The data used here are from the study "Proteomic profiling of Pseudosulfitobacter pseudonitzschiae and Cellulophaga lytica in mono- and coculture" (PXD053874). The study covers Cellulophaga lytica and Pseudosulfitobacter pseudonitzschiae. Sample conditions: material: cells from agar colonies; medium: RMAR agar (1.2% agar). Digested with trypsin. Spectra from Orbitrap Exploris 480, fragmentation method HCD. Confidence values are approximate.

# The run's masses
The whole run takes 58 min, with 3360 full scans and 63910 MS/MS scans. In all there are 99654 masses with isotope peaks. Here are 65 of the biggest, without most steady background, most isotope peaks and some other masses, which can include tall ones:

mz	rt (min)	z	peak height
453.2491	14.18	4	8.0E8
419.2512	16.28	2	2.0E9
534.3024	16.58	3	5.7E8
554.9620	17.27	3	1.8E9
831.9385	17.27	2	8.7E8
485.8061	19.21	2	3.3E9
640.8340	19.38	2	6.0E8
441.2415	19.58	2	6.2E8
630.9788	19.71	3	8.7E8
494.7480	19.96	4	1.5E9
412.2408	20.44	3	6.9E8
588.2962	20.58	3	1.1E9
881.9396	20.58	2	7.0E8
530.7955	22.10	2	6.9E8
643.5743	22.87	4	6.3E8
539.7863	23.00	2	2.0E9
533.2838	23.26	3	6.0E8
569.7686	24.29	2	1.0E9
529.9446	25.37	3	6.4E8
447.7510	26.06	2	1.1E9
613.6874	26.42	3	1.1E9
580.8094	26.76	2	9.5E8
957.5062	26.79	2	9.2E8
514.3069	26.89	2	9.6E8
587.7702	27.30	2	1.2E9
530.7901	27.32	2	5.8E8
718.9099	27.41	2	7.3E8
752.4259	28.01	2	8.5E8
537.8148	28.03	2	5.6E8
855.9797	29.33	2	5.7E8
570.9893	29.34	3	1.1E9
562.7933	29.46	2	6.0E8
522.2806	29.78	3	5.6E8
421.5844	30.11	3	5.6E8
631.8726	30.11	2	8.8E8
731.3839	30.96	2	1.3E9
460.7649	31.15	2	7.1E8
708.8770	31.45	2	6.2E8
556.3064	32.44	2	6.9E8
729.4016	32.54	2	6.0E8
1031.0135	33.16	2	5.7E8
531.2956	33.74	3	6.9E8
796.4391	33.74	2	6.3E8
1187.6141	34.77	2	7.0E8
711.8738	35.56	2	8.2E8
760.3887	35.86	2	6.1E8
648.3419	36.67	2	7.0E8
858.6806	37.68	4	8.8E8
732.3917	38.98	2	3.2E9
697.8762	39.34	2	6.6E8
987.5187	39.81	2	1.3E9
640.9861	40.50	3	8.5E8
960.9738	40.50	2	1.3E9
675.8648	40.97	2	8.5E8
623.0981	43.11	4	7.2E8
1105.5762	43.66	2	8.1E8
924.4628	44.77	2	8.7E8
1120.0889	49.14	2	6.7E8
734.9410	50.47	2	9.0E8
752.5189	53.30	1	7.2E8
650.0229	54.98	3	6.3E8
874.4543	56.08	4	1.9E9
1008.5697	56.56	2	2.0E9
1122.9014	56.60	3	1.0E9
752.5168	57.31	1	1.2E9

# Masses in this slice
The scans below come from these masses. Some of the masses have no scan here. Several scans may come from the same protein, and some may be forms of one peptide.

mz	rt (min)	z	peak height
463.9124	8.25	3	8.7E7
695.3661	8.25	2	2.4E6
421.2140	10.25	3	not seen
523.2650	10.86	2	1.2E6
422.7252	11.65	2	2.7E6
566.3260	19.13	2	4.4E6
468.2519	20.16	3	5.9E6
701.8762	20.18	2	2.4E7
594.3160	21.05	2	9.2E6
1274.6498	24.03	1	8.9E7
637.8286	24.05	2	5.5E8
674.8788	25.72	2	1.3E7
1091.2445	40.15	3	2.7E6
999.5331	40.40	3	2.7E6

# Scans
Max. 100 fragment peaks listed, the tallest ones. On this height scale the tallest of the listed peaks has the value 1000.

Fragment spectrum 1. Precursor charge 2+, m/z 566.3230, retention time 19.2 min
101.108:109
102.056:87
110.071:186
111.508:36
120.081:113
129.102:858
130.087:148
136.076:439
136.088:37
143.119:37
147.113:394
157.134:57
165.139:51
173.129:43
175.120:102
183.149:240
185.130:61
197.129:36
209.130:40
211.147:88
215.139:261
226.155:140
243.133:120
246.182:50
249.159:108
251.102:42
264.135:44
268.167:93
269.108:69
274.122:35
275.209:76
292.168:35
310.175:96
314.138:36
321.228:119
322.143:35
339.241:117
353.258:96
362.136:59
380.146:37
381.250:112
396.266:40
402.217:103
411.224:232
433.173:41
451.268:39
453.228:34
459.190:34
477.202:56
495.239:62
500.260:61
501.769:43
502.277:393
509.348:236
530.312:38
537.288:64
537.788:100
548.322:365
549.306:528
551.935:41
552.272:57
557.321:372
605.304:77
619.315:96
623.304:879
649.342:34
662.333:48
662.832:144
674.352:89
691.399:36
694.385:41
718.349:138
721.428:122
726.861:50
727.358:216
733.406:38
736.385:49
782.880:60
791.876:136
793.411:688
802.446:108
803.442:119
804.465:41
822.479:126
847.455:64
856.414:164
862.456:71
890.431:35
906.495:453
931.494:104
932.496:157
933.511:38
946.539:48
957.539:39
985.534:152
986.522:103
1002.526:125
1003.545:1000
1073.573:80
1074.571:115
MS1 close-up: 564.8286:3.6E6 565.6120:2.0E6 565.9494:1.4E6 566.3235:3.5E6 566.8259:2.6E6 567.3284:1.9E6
Peak annotations:
y9	1003.545
y5	623.304
y1-H2O	129.102
y7	793.411
y8	906.495
Y immonium	136.076
y1	147.113
y9^2+	502.277
precursor-H2O^2+	557.321
b5	509.348
y3	411.224
b9	985.534
y1-NH3	130.087
b2	226.155
b8	822.479
b7	721.428
b3-H2O	321.228
b3	339.241
int PIGI	381.250
a1	101.108
y9-NH3	986.522
y2	310.175
int PIG	268.167
y5-H2O	605.304
int DTY-H2O	362.136
int PDTY	477.202
y6	736.385
b8-H2O	804.465
b2-NH3	209.130
b4	396.266
a9	957.539
int DTY	380.146
y2-H2O	292.168
Top hit: KPIGIPDTYK (almost certain, 99%)

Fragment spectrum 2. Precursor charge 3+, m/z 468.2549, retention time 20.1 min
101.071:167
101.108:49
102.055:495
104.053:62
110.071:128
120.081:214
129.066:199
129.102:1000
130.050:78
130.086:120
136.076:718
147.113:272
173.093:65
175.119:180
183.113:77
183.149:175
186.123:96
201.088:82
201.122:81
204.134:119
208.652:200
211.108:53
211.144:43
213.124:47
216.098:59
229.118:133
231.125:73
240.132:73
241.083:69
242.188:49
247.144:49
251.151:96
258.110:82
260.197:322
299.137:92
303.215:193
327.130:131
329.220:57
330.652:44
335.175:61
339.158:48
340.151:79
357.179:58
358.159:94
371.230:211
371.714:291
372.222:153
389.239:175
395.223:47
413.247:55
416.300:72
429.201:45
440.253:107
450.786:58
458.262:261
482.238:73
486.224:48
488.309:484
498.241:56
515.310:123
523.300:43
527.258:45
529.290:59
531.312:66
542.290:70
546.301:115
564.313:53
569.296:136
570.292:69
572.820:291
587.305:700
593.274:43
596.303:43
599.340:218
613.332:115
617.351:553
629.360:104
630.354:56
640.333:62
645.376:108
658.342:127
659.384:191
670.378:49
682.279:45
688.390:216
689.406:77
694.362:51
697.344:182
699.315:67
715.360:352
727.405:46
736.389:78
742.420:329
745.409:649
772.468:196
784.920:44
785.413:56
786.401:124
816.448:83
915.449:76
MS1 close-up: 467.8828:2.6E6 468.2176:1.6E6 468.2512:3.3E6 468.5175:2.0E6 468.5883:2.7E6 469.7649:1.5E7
Peak annotations:
y1-H2O	129.102
b5	587.305
y7	745.409
y5	617.351
E immonium	102.055
y4	488.309
b7	715.360
y2	260.197
y1	147.113
b4	458.262
y5-H2O	599.340
y6	688.390
y3-H2O	371.230
y3	389.239
b5-H2O	569.296
b6	658.342
b8	786.401
y1-NH3	130.086
b4-H2O	440.253
int EVE	358.159
y8	816.448
int EAG	258.110
int EVE-H2O	340.151
b9	915.449
b6-H2O	640.333
int GAEV	357.179
b3	329.220
y6-H2O	670.378
y2-H2O	242.188
a1	101.108
y7-H2O	727.405
int AEVE	429.201
Top hit: KSLEEAGAEVELK (almost certain, 99%)

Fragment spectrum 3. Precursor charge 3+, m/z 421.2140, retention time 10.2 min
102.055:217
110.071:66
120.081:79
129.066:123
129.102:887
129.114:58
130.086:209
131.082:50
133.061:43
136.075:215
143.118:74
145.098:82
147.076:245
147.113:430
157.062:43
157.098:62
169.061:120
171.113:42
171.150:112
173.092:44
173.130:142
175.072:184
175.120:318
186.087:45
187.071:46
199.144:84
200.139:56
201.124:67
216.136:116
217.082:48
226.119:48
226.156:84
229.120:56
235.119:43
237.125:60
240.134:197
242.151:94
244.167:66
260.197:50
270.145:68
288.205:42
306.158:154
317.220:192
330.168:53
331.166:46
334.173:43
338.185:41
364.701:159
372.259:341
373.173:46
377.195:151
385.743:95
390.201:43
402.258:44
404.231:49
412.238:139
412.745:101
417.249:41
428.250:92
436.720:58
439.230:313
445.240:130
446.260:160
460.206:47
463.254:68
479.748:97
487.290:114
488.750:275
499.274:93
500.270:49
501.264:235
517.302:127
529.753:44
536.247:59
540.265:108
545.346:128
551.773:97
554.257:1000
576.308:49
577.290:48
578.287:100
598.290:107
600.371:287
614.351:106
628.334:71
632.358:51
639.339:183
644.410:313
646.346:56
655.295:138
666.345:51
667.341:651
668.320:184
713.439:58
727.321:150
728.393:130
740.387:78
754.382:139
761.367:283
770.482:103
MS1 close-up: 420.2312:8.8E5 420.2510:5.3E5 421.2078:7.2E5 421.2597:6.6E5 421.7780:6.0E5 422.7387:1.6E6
Peak annotations:
y1-H2O	129.102
y1	147.113
y7	761.367
y9^2+	488.750
b5	501.264
a1	102.055
y1-NH3	130.086
y3	317.220
y4	446.260
b7-H2O	727.321
y8^2+	445.240
y5	517.302
b2-H2O	169.061
b6-H2O	598.290
y9-H2O^2+	479.748
y4-H2O	428.250
y6-H2O	628.334
y8-NH3^2+	436.720
y6	646.346
y2	260.197
y5-NH3	500.270
int SKDE	460.206
b4	373.173
b2	187.071
Top hit: EGVSKDEAEGIK (almost certain, 99%)

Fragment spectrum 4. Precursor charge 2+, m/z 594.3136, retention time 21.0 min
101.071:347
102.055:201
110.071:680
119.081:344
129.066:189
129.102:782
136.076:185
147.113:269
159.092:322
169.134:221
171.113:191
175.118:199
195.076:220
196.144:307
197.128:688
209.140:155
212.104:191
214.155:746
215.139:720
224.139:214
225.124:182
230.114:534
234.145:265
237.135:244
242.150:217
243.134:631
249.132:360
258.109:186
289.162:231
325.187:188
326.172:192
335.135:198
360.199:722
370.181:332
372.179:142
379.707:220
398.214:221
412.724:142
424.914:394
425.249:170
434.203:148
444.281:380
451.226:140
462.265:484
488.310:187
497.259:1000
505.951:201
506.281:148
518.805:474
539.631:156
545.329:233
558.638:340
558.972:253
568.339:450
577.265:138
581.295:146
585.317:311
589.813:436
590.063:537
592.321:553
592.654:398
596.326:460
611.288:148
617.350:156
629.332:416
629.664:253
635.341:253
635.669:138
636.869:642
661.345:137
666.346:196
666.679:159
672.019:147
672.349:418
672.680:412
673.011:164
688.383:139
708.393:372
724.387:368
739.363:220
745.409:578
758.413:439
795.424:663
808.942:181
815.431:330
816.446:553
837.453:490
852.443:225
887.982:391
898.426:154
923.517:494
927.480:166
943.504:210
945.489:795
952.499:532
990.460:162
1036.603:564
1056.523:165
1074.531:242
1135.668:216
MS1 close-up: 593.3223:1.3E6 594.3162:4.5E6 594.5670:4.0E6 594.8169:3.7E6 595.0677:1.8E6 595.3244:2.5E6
Relative to scan 2, the neutral mass is about 215.13 Da lighter. Shared peaks include that scan's y1, y4, y5, y6, y7 and y8. Shifted by that mass: scan 2's b4 to 243.134 (b2 here), b5 to 372.179 (b3 here).
Peak annotations:
y9	945.489
y1-H2O	129.102
a2	215.139
b2	243.134
y7	745.409
y8	816.446
y1	147.113
y10	1074.531
E immonium	102.055
y4	488.310
b2-H2O	225.124
y9-H2O	927.480
y10-H2O	1056.523
y5	617.350
b3	372.179
y6	688.383
Top hit: LEEAGAEVELK (almost certain, 99%)

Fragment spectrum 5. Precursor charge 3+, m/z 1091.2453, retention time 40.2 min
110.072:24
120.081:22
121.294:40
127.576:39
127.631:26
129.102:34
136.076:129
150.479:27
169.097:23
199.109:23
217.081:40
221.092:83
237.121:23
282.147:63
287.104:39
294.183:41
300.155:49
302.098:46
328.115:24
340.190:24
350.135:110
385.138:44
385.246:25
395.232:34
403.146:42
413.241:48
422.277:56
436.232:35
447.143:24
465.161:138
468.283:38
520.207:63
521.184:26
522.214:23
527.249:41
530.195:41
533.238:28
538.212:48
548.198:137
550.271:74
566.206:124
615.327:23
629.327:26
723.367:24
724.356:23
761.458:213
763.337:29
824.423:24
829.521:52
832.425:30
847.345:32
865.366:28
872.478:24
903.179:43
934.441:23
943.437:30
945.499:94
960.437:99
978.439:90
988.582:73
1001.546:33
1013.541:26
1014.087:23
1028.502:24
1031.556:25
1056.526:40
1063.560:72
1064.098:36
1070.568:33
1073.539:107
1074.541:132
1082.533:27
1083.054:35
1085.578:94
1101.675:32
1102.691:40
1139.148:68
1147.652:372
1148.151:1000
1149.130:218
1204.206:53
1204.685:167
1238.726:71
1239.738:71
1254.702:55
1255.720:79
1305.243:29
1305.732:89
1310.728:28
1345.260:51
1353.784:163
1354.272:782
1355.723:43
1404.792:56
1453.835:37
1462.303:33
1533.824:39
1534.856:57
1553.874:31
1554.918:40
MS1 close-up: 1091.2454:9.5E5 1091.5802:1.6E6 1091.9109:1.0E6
Peak annotations:
y20^2+ iso1	1148.151
y20^2+	1147.652
y6	761.458
y24^2+	1353.784
b4	465.161
b5-H2O	548.198
Y immonium	136.076
b5	566.206
b3	350.135
b9-H2O	960.437
precursor-NH3^3+	1085.578
b9	978.439
b2	221.092
y8	988.582
y10	1238.726
y10 iso1	1239.738
y20-NH3^2+	1139.148
int TPT-H2O	282.147
y3	422.277
y22^2+	1254.702
y21^2+	1204.206
y24-NH3^2+	1345.260
int TPT	300.155
int PTTL	413.241
a5	538.212
int GED	302.098
int GEDT	403.146
y2	294.183
int PATQE	527.249
int PLEK	468.283
y1-H2O	129.102
b8-H2O	847.345
y9	1101.675
y13	1553.874
y23^2+	1305.243
b8	865.366
H immonium	110.072
b4-H2O	447.143
int PLE	340.190
F immonium	120.081
Top hit: YGEDTPTTLPATQETLTTLHINIPLEKFK (almost certain, 99%)

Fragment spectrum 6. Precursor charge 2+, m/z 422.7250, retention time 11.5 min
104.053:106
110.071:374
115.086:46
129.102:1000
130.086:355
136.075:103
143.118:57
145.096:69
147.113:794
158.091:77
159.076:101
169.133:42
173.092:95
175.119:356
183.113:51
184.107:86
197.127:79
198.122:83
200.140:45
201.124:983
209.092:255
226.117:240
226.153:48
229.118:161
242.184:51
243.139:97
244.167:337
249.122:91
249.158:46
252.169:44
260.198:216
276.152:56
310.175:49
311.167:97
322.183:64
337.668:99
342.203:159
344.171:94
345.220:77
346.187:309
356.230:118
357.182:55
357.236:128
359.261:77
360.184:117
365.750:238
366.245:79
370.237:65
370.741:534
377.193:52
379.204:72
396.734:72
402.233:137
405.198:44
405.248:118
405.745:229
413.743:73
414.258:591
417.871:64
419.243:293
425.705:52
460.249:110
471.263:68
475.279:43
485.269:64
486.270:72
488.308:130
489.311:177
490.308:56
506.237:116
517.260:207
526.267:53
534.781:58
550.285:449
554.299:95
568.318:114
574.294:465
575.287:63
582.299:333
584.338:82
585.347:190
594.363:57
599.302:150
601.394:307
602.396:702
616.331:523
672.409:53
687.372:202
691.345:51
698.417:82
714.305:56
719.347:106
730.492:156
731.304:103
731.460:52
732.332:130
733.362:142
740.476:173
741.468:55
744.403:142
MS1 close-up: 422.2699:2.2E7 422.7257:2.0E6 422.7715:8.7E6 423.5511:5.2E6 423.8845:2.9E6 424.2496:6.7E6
Peak annotations:
y1-H2O	129.102
a2	201.124
y1	147.113
y6	616.331
y1-NH3	130.086
y2	244.167
y5	517.260
b2	229.118
y6-NH3	599.302
y4	402.233
b3-H2O	310.175
y2-H2O	226.153
Top hit: DIVDSAPK (almost certain, 99%)
Apparently also in the isolation window: NKIEVIK, charge 2, m/z 422.27; its peaks: y2 260.198, b3 356.230, b4 485.269, y4 488.308, b5 584.338, y5 601.394

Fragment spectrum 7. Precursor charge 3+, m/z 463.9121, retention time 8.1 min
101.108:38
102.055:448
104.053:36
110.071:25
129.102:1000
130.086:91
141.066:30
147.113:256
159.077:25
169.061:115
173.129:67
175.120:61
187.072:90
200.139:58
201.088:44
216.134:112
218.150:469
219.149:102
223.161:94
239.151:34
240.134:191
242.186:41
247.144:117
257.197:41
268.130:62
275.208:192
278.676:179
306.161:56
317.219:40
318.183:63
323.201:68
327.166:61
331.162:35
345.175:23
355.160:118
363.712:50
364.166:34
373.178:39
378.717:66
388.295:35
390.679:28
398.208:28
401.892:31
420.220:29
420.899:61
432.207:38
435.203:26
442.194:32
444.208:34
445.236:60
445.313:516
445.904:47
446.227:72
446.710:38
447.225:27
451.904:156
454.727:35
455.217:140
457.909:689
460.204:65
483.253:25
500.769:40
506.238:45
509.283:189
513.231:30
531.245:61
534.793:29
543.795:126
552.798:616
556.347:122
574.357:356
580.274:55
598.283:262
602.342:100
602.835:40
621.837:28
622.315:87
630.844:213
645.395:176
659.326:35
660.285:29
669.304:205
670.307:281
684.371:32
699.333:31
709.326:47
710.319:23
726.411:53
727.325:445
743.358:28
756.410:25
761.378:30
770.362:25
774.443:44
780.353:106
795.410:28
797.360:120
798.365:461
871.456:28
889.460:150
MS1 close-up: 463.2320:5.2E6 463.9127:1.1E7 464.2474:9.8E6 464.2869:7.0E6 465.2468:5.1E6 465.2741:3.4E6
Compared with scan 3, this peptide measures about 128.09 Da heavier. Shared peaks include that scan's b2, b4 and y1. Shifted by that mass: scan 3's y2 to 388.295 (y3 here), y3 to 445.313 (y4 here), y4 to 574.357 (y5 here), y5 to 645.395 (y6 here), y6 to 774.443 (y7 here).
Peak annotations:
y1-H2O	129.102
precursor-H2O^3+	457.909
y10^2+	552.798
y4	445.313
b8-H2O	798.365
a1	102.055
b7-H2O	727.325
y5	574.357
b6-H2O	598.283
y1	147.113
y12^2+	630.844
y2	275.208
y9^2+	509.283
y5-H2O^2+	278.676
y6	645.395
y8	889.460
y10-H2O^2+	543.795
y5-H2O	556.347
b4-H2O	355.160
b2-H2O	169.061
int SK	216.134
y11^2+	602.342
y4^2+	223.161
y1-NH3	130.086
b2	187.072
b12^2+	622.315
y6^2+	323.201
y7-H2O^2+	378.717
int SKDE	460.204
b3-H2O	268.130
y12^3+	420.899
y8^2+	445.236
int EA	201.088
y7	774.443
y2-H2O	257.197
int IK	242.186
y9-NH3^2+	500.769
b4	373.178
K immonium	101.108
y3	388.295
int SKD	331.162
int KDEA	444.208
b7-H2O^2+	364.166
y11^3+	401.892
y12-H2O^2+	621.837
y8-H2O	871.456
a2	159.077
b5-H2O	483.253
a4	345.175
Top hit: EGVSKDEAEGIKK (almost certain, 99%)
Apparently also in the isolation window: KQYAEMR, charge 2, m/z 463.23; its peaks: y1 175.120, y2 306.161, y3 435.203, y4 506.238, y5 669.304, y6 797.360

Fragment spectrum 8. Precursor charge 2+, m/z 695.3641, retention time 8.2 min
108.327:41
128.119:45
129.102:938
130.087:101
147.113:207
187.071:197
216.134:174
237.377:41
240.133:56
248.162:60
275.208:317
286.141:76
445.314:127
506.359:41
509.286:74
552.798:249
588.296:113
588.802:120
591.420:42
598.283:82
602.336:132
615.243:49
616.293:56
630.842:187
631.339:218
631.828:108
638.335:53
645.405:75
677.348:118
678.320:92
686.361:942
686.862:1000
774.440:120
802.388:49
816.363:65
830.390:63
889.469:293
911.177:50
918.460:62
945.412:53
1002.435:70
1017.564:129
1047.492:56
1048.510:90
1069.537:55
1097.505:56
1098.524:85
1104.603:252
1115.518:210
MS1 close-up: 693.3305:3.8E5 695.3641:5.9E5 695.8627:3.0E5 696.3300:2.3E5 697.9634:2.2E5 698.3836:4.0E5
Same neutral mass as scan 7, in a different charge state and at about the same time. The peaks in common include scan 7's y4, y6, y7, y8, y9^2+, y10^2+, y11^2+ and y12^2+.
Peak annotations:
precursor-NH3^2+	686.862
precursor-H2O^2+	686.361
y1-H2O	129.102
y2	275.208
y8	889.469
y10	1104.603
y10^2+	552.798
y12^2+ iso1	631.339
b11	1115.518
y1	147.113
b2	187.071
y12^2+	630.842
int SK	216.134
y11^2+	602.336
y9	1017.564
y4	445.314
y7	774.440
a6	588.296
y1-NH3	130.087
b6-H2O	598.283
b3	286.141
y6	645.405
y9^2+	509.286
b10	1002.435
b8	816.363
b11-H2O	1097.505
b6	616.293
b9	945.412
Top hit: EGVSKDEAEGIKK (almost certain, 99%)

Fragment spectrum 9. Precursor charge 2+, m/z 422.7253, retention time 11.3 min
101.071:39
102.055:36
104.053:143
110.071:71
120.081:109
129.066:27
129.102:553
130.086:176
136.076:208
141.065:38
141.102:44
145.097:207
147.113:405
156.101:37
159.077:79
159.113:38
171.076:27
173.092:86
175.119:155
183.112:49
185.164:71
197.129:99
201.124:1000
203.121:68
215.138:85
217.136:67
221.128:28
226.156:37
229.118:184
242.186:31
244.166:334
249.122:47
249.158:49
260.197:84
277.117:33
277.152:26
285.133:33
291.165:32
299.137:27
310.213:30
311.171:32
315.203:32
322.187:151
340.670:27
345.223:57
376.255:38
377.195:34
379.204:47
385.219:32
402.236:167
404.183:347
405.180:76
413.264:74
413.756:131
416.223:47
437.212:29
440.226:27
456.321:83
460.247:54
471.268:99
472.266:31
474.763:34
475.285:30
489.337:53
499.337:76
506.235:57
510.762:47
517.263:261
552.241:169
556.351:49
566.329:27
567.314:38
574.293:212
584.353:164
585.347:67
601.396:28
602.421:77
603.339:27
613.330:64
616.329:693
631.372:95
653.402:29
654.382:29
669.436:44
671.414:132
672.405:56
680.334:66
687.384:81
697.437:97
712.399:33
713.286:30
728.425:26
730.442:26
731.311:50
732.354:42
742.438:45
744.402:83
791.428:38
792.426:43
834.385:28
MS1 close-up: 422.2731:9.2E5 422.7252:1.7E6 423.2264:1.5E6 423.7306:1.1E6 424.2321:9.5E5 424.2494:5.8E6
Same precursor as scan 6 and at about the same time. Recurring here: scan 6's b2, y1, y2, y4, y5 and y6.
Peak annotations:
a2	201.124
y6	616.329
y1-H2O	129.102
y1	147.113
y2	244.166
y5	517.263
b2	229.118
y1-NH3	130.086
y4	402.236
y2-H2O	226.156
y3	315.203
Top hit: DIVDSAPK (almost certain, 99%)

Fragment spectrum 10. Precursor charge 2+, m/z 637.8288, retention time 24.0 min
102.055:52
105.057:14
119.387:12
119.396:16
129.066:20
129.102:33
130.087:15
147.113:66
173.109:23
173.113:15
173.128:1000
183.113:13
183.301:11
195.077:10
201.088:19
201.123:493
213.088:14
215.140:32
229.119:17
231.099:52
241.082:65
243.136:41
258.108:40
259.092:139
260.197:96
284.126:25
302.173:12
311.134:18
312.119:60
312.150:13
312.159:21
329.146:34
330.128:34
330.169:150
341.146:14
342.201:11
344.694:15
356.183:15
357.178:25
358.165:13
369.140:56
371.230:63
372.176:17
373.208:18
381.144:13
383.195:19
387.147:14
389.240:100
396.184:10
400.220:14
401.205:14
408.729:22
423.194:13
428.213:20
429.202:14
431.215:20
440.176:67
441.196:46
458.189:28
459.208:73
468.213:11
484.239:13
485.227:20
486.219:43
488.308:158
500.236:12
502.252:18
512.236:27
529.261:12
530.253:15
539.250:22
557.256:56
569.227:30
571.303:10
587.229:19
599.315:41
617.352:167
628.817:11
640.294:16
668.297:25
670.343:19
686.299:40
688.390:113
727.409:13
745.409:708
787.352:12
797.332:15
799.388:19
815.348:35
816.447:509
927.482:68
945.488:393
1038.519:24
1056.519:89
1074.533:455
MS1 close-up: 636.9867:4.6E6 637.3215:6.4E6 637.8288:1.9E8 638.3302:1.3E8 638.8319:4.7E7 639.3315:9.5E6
Compared with scan 4, this peptide measures about 87.03 Da heavier. Recurring here: scan 4's y1, y4, y5, y6, y7, y8, y9 and y10. Shifted by that mass: scan 4's b2 to 330.169 (b3 here), b3 to 459.208 (b4 here).
Peak annotations:
a2	173.128
y7	745.409
y8	816.447
b2	201.123
y10	1074.533
y9	945.488
y5	617.352
y4	488.308
b3	330.169
int EE	259.092
y6	688.390
y3	389.240
y2	260.197
y10-H2O	1056.519
b4	459.208
y9-H2O	927.482
y1	147.113
int EE-H2O	241.082
y3-H2O	371.230
int EEA-H2O	312.119
E immonium	102.055
int EE-CO	231.099
b4-H2O	441.196
int LE	243.136
int EAG	258.108
int EAGA	329.146
int EEA	330.128
y1-H2O	129.102
int LE-CO	215.140
b5-H2O	512.236
int GAEV	357.178
y8^2+	408.729
b3-H2O	312.159
a4	431.215
int AG	129.066
int EA	201.088
y7^2+	373.208
int EV	229.119
int LEE	372.176
b7-H2O	640.294
y1-NH3	130.087
y6^2+	344.694
int AEVE	429.202
b2-H2O	183.113
b8	787.352
y10-NH3^2+	529.261
a3	302.173
int VEL	342.201
precursor-H2O^2+	628.817
Top hit: SLEEAGAEVELK (almost certain, 99%)

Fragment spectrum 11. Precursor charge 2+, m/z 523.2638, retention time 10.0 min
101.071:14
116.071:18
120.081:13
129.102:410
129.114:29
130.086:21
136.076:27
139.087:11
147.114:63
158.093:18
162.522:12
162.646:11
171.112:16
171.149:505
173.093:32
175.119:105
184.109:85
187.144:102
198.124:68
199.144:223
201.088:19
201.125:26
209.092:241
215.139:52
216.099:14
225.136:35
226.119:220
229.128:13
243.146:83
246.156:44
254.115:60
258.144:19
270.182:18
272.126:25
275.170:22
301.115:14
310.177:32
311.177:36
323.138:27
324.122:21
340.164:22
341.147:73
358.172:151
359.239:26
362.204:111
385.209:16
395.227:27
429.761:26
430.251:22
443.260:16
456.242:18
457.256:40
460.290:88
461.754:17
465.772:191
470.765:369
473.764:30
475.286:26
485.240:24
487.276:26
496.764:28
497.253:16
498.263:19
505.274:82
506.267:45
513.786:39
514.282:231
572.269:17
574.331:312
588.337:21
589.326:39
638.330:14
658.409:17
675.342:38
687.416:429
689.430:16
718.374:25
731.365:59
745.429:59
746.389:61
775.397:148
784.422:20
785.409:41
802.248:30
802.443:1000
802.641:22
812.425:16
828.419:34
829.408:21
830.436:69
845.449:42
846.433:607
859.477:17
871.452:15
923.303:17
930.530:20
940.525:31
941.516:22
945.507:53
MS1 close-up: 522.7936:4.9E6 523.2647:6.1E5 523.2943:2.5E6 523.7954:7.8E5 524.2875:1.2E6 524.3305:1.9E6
Peak annotations: none
Top hit: unknown
Some peaks fit a peptide that may have been co-isolated: VVAGENISQK, charge 2, m/z 522.79; its peaks: y1 147.114, b2 199.144, b3 270.182, y2 275.170, y3 362.204, b5 456.242, y4 475.286, y5 589.326, y6 718.374, y7 775.397, y8 846.433

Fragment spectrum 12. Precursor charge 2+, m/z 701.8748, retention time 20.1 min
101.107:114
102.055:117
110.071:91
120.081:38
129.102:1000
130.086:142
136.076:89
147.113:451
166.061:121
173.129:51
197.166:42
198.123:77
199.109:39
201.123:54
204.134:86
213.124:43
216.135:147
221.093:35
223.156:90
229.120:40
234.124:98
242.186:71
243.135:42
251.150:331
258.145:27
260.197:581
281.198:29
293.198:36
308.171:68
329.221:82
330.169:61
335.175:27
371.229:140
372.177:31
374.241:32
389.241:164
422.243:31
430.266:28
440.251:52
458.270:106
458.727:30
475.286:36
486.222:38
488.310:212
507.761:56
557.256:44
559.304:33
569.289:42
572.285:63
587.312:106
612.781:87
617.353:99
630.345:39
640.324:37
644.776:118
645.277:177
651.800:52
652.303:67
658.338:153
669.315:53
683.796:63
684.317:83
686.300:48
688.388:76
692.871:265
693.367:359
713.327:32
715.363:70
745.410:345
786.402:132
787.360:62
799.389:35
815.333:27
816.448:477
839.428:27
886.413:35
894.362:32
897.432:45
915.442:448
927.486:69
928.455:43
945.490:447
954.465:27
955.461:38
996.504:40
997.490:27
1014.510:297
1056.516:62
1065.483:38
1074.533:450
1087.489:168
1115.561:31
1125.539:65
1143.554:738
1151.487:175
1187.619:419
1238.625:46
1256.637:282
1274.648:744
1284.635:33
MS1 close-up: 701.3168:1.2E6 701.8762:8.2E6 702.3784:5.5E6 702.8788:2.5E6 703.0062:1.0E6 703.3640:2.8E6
The same neutral mass as scan 2, in a different charge state and at about the same time. The peaks in common include scan 2's y1, y2, y3, y4, y5, y6, y7 and y8.
Peak annotations:
y1-H2O	129.102
y12	1274.648
b11	1143.554
y2	260.197
y8	816.448
y1	147.113
y10	1074.533
b9	915.442
y9	945.490
y11	1187.619
precursor-NH3^2+	693.367
y7	745.410
b10	1014.510
b12	1256.637
precursor-H2O^2+	692.871
y4	488.310
y3	389.241
b6	658.338
b2	216.135
y1-NH3	130.086
y3-H2O	371.229
b8	786.402
E immonium	102.055
a1	101.107
y5	617.353
b3	329.221
b2-H2O	198.123
y6	688.388
y2-H2O	242.186
b7	715.363
y9-H2O	927.486
b11-H2O	1125.539
b11^2+	572.285
y10-H2O	1056.516
int SLE	330.169
b10^2+	507.761
int SL	201.123
b4-H2O	440.251
int SL-CO	173.129
b12-H2O	1238.625
b9-H2O	897.432
y9-NH3	928.455
int LE	243.135
b5-H2O	569.289
int EV	229.120
b10-H2O	996.504
a6	630.345
b2-NH3	199.109
a11	1115.561
int LEE	372.177
b10-NH3	997.490
Top hit: KSLEEAGAEVELK (almost certain, 99%)

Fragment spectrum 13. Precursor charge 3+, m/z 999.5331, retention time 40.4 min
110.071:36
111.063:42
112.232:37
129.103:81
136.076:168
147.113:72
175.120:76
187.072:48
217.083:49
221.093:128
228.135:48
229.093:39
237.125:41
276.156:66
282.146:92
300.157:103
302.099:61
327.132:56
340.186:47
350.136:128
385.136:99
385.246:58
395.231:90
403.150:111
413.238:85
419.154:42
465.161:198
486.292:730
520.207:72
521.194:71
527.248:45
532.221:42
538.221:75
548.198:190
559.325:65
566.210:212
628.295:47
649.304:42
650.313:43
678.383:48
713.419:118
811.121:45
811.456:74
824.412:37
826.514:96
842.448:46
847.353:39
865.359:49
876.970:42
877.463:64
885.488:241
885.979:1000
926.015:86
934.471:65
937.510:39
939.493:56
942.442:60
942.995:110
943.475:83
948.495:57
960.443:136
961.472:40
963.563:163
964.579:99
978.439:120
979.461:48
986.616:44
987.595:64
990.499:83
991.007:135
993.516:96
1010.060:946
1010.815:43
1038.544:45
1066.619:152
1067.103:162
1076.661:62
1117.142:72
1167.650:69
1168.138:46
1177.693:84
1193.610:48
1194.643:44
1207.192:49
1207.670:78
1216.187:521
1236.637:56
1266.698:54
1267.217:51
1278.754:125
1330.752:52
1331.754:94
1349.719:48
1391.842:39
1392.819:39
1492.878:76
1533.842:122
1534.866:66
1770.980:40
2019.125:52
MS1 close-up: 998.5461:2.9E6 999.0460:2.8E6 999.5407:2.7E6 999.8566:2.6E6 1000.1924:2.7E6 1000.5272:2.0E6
Relative to scan 5, this peptide measures about 275.14 Da lighter. Recurring here: scan 5's b2, b3, b4, b5, b8 and b9. Moved by the same mass, divided by the ion's charge: scan 5's y13 to 1278.754 (y11 here), y20^2+ to 1010.060 (y18^2+ here), y21^2+ to 1066.619 (y19^2+ here), y22^2+ to 1117.142 (y20^2+ here), y23^2+ to 1167.650 (y21^2+ here).
Peak annotations:
y18^2+	1010.060
y4	486.292
y22^2+	1216.187
b5	566.210
b4	465.161
b5-H2O	548.198
Y immonium	136.076
y8	963.563
y19^2+	1066.619
b9-H2O	960.443
b3	350.136
b2	221.093
y11	1278.754
b9	978.439
y6	713.419
int TPT	300.157
precursor-H2O^3+	993.516
y7	826.514
int TPT-H2O	282.146
y16^2+	926.015
int PTTL	413.238
y10	1177.693
y1-H2O	129.103
y22-NH3^2+	1207.670
y13	1492.878
y14^2+	811.456
y1	147.113
y20^2+	1117.142
y21^2+	1167.650
y2	276.156
y9	1076.661
int GED	302.099
y23^2+	1266.698
y18	2019.125
b8	865.359
int DT	217.083
y22-H2O^2+	1207.192
int GE	187.072
int IN	228.135
int PATQET	628.295
int PLE	340.186
int PATQE	527.248
b8-H2O	847.353
y12	1391.842
H immonium	110.071
Top hit: YGEDTPTTLPATQETLTTLHINIPLEK (highly likely, 90%)

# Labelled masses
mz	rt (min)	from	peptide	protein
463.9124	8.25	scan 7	EGVSKDEAEGIKK	rplL
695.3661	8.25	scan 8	EGVSKDEAEGIKK	rplL
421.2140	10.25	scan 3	EGVSKDEAEGIK	rplL
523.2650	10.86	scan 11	not assigned	-
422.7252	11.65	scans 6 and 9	DIVDSAPK	rplL
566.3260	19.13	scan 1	KPIGIPDTYK	C4-dicarboxylate anaerobic carrier (F0RC82)
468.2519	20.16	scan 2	KSLEEAGAEVELK	rplL
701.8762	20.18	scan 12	KSLEEAGAEVELK	rplL
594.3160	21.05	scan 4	LEEAGAEVELK	rplL
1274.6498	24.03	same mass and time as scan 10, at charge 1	SLEEAGAEVELK	rplL
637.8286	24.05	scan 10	SLEEAGAEVELK	rplL
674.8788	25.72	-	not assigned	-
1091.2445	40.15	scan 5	YGEDTPTTLPATQETLTTLHINIPLEKFK	C4-dicarboxylate anaerobic carrier (F0RC82)
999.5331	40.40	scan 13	YGEDTPTTLPATQETLTTLHINIPLEK	C4-dicarboxylate anaerobic carrier (F0RC82)

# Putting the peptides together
- Scans 1, 5 and 13: 3 peptides of C4-dicarboxylate anaerobic carrier (Celly_2929, F0RC82). These scans cover residues 47-75 and 81-90 of its 498 residues.
- Scans 2, 3, 4, 6, 7, 8, 9, 10 and 12: 6 peptides of Large ribosomal subunit protein bL12 (rplL, F0RA31). These scans cover residues 90-97 and 101-125 of its 125 residues.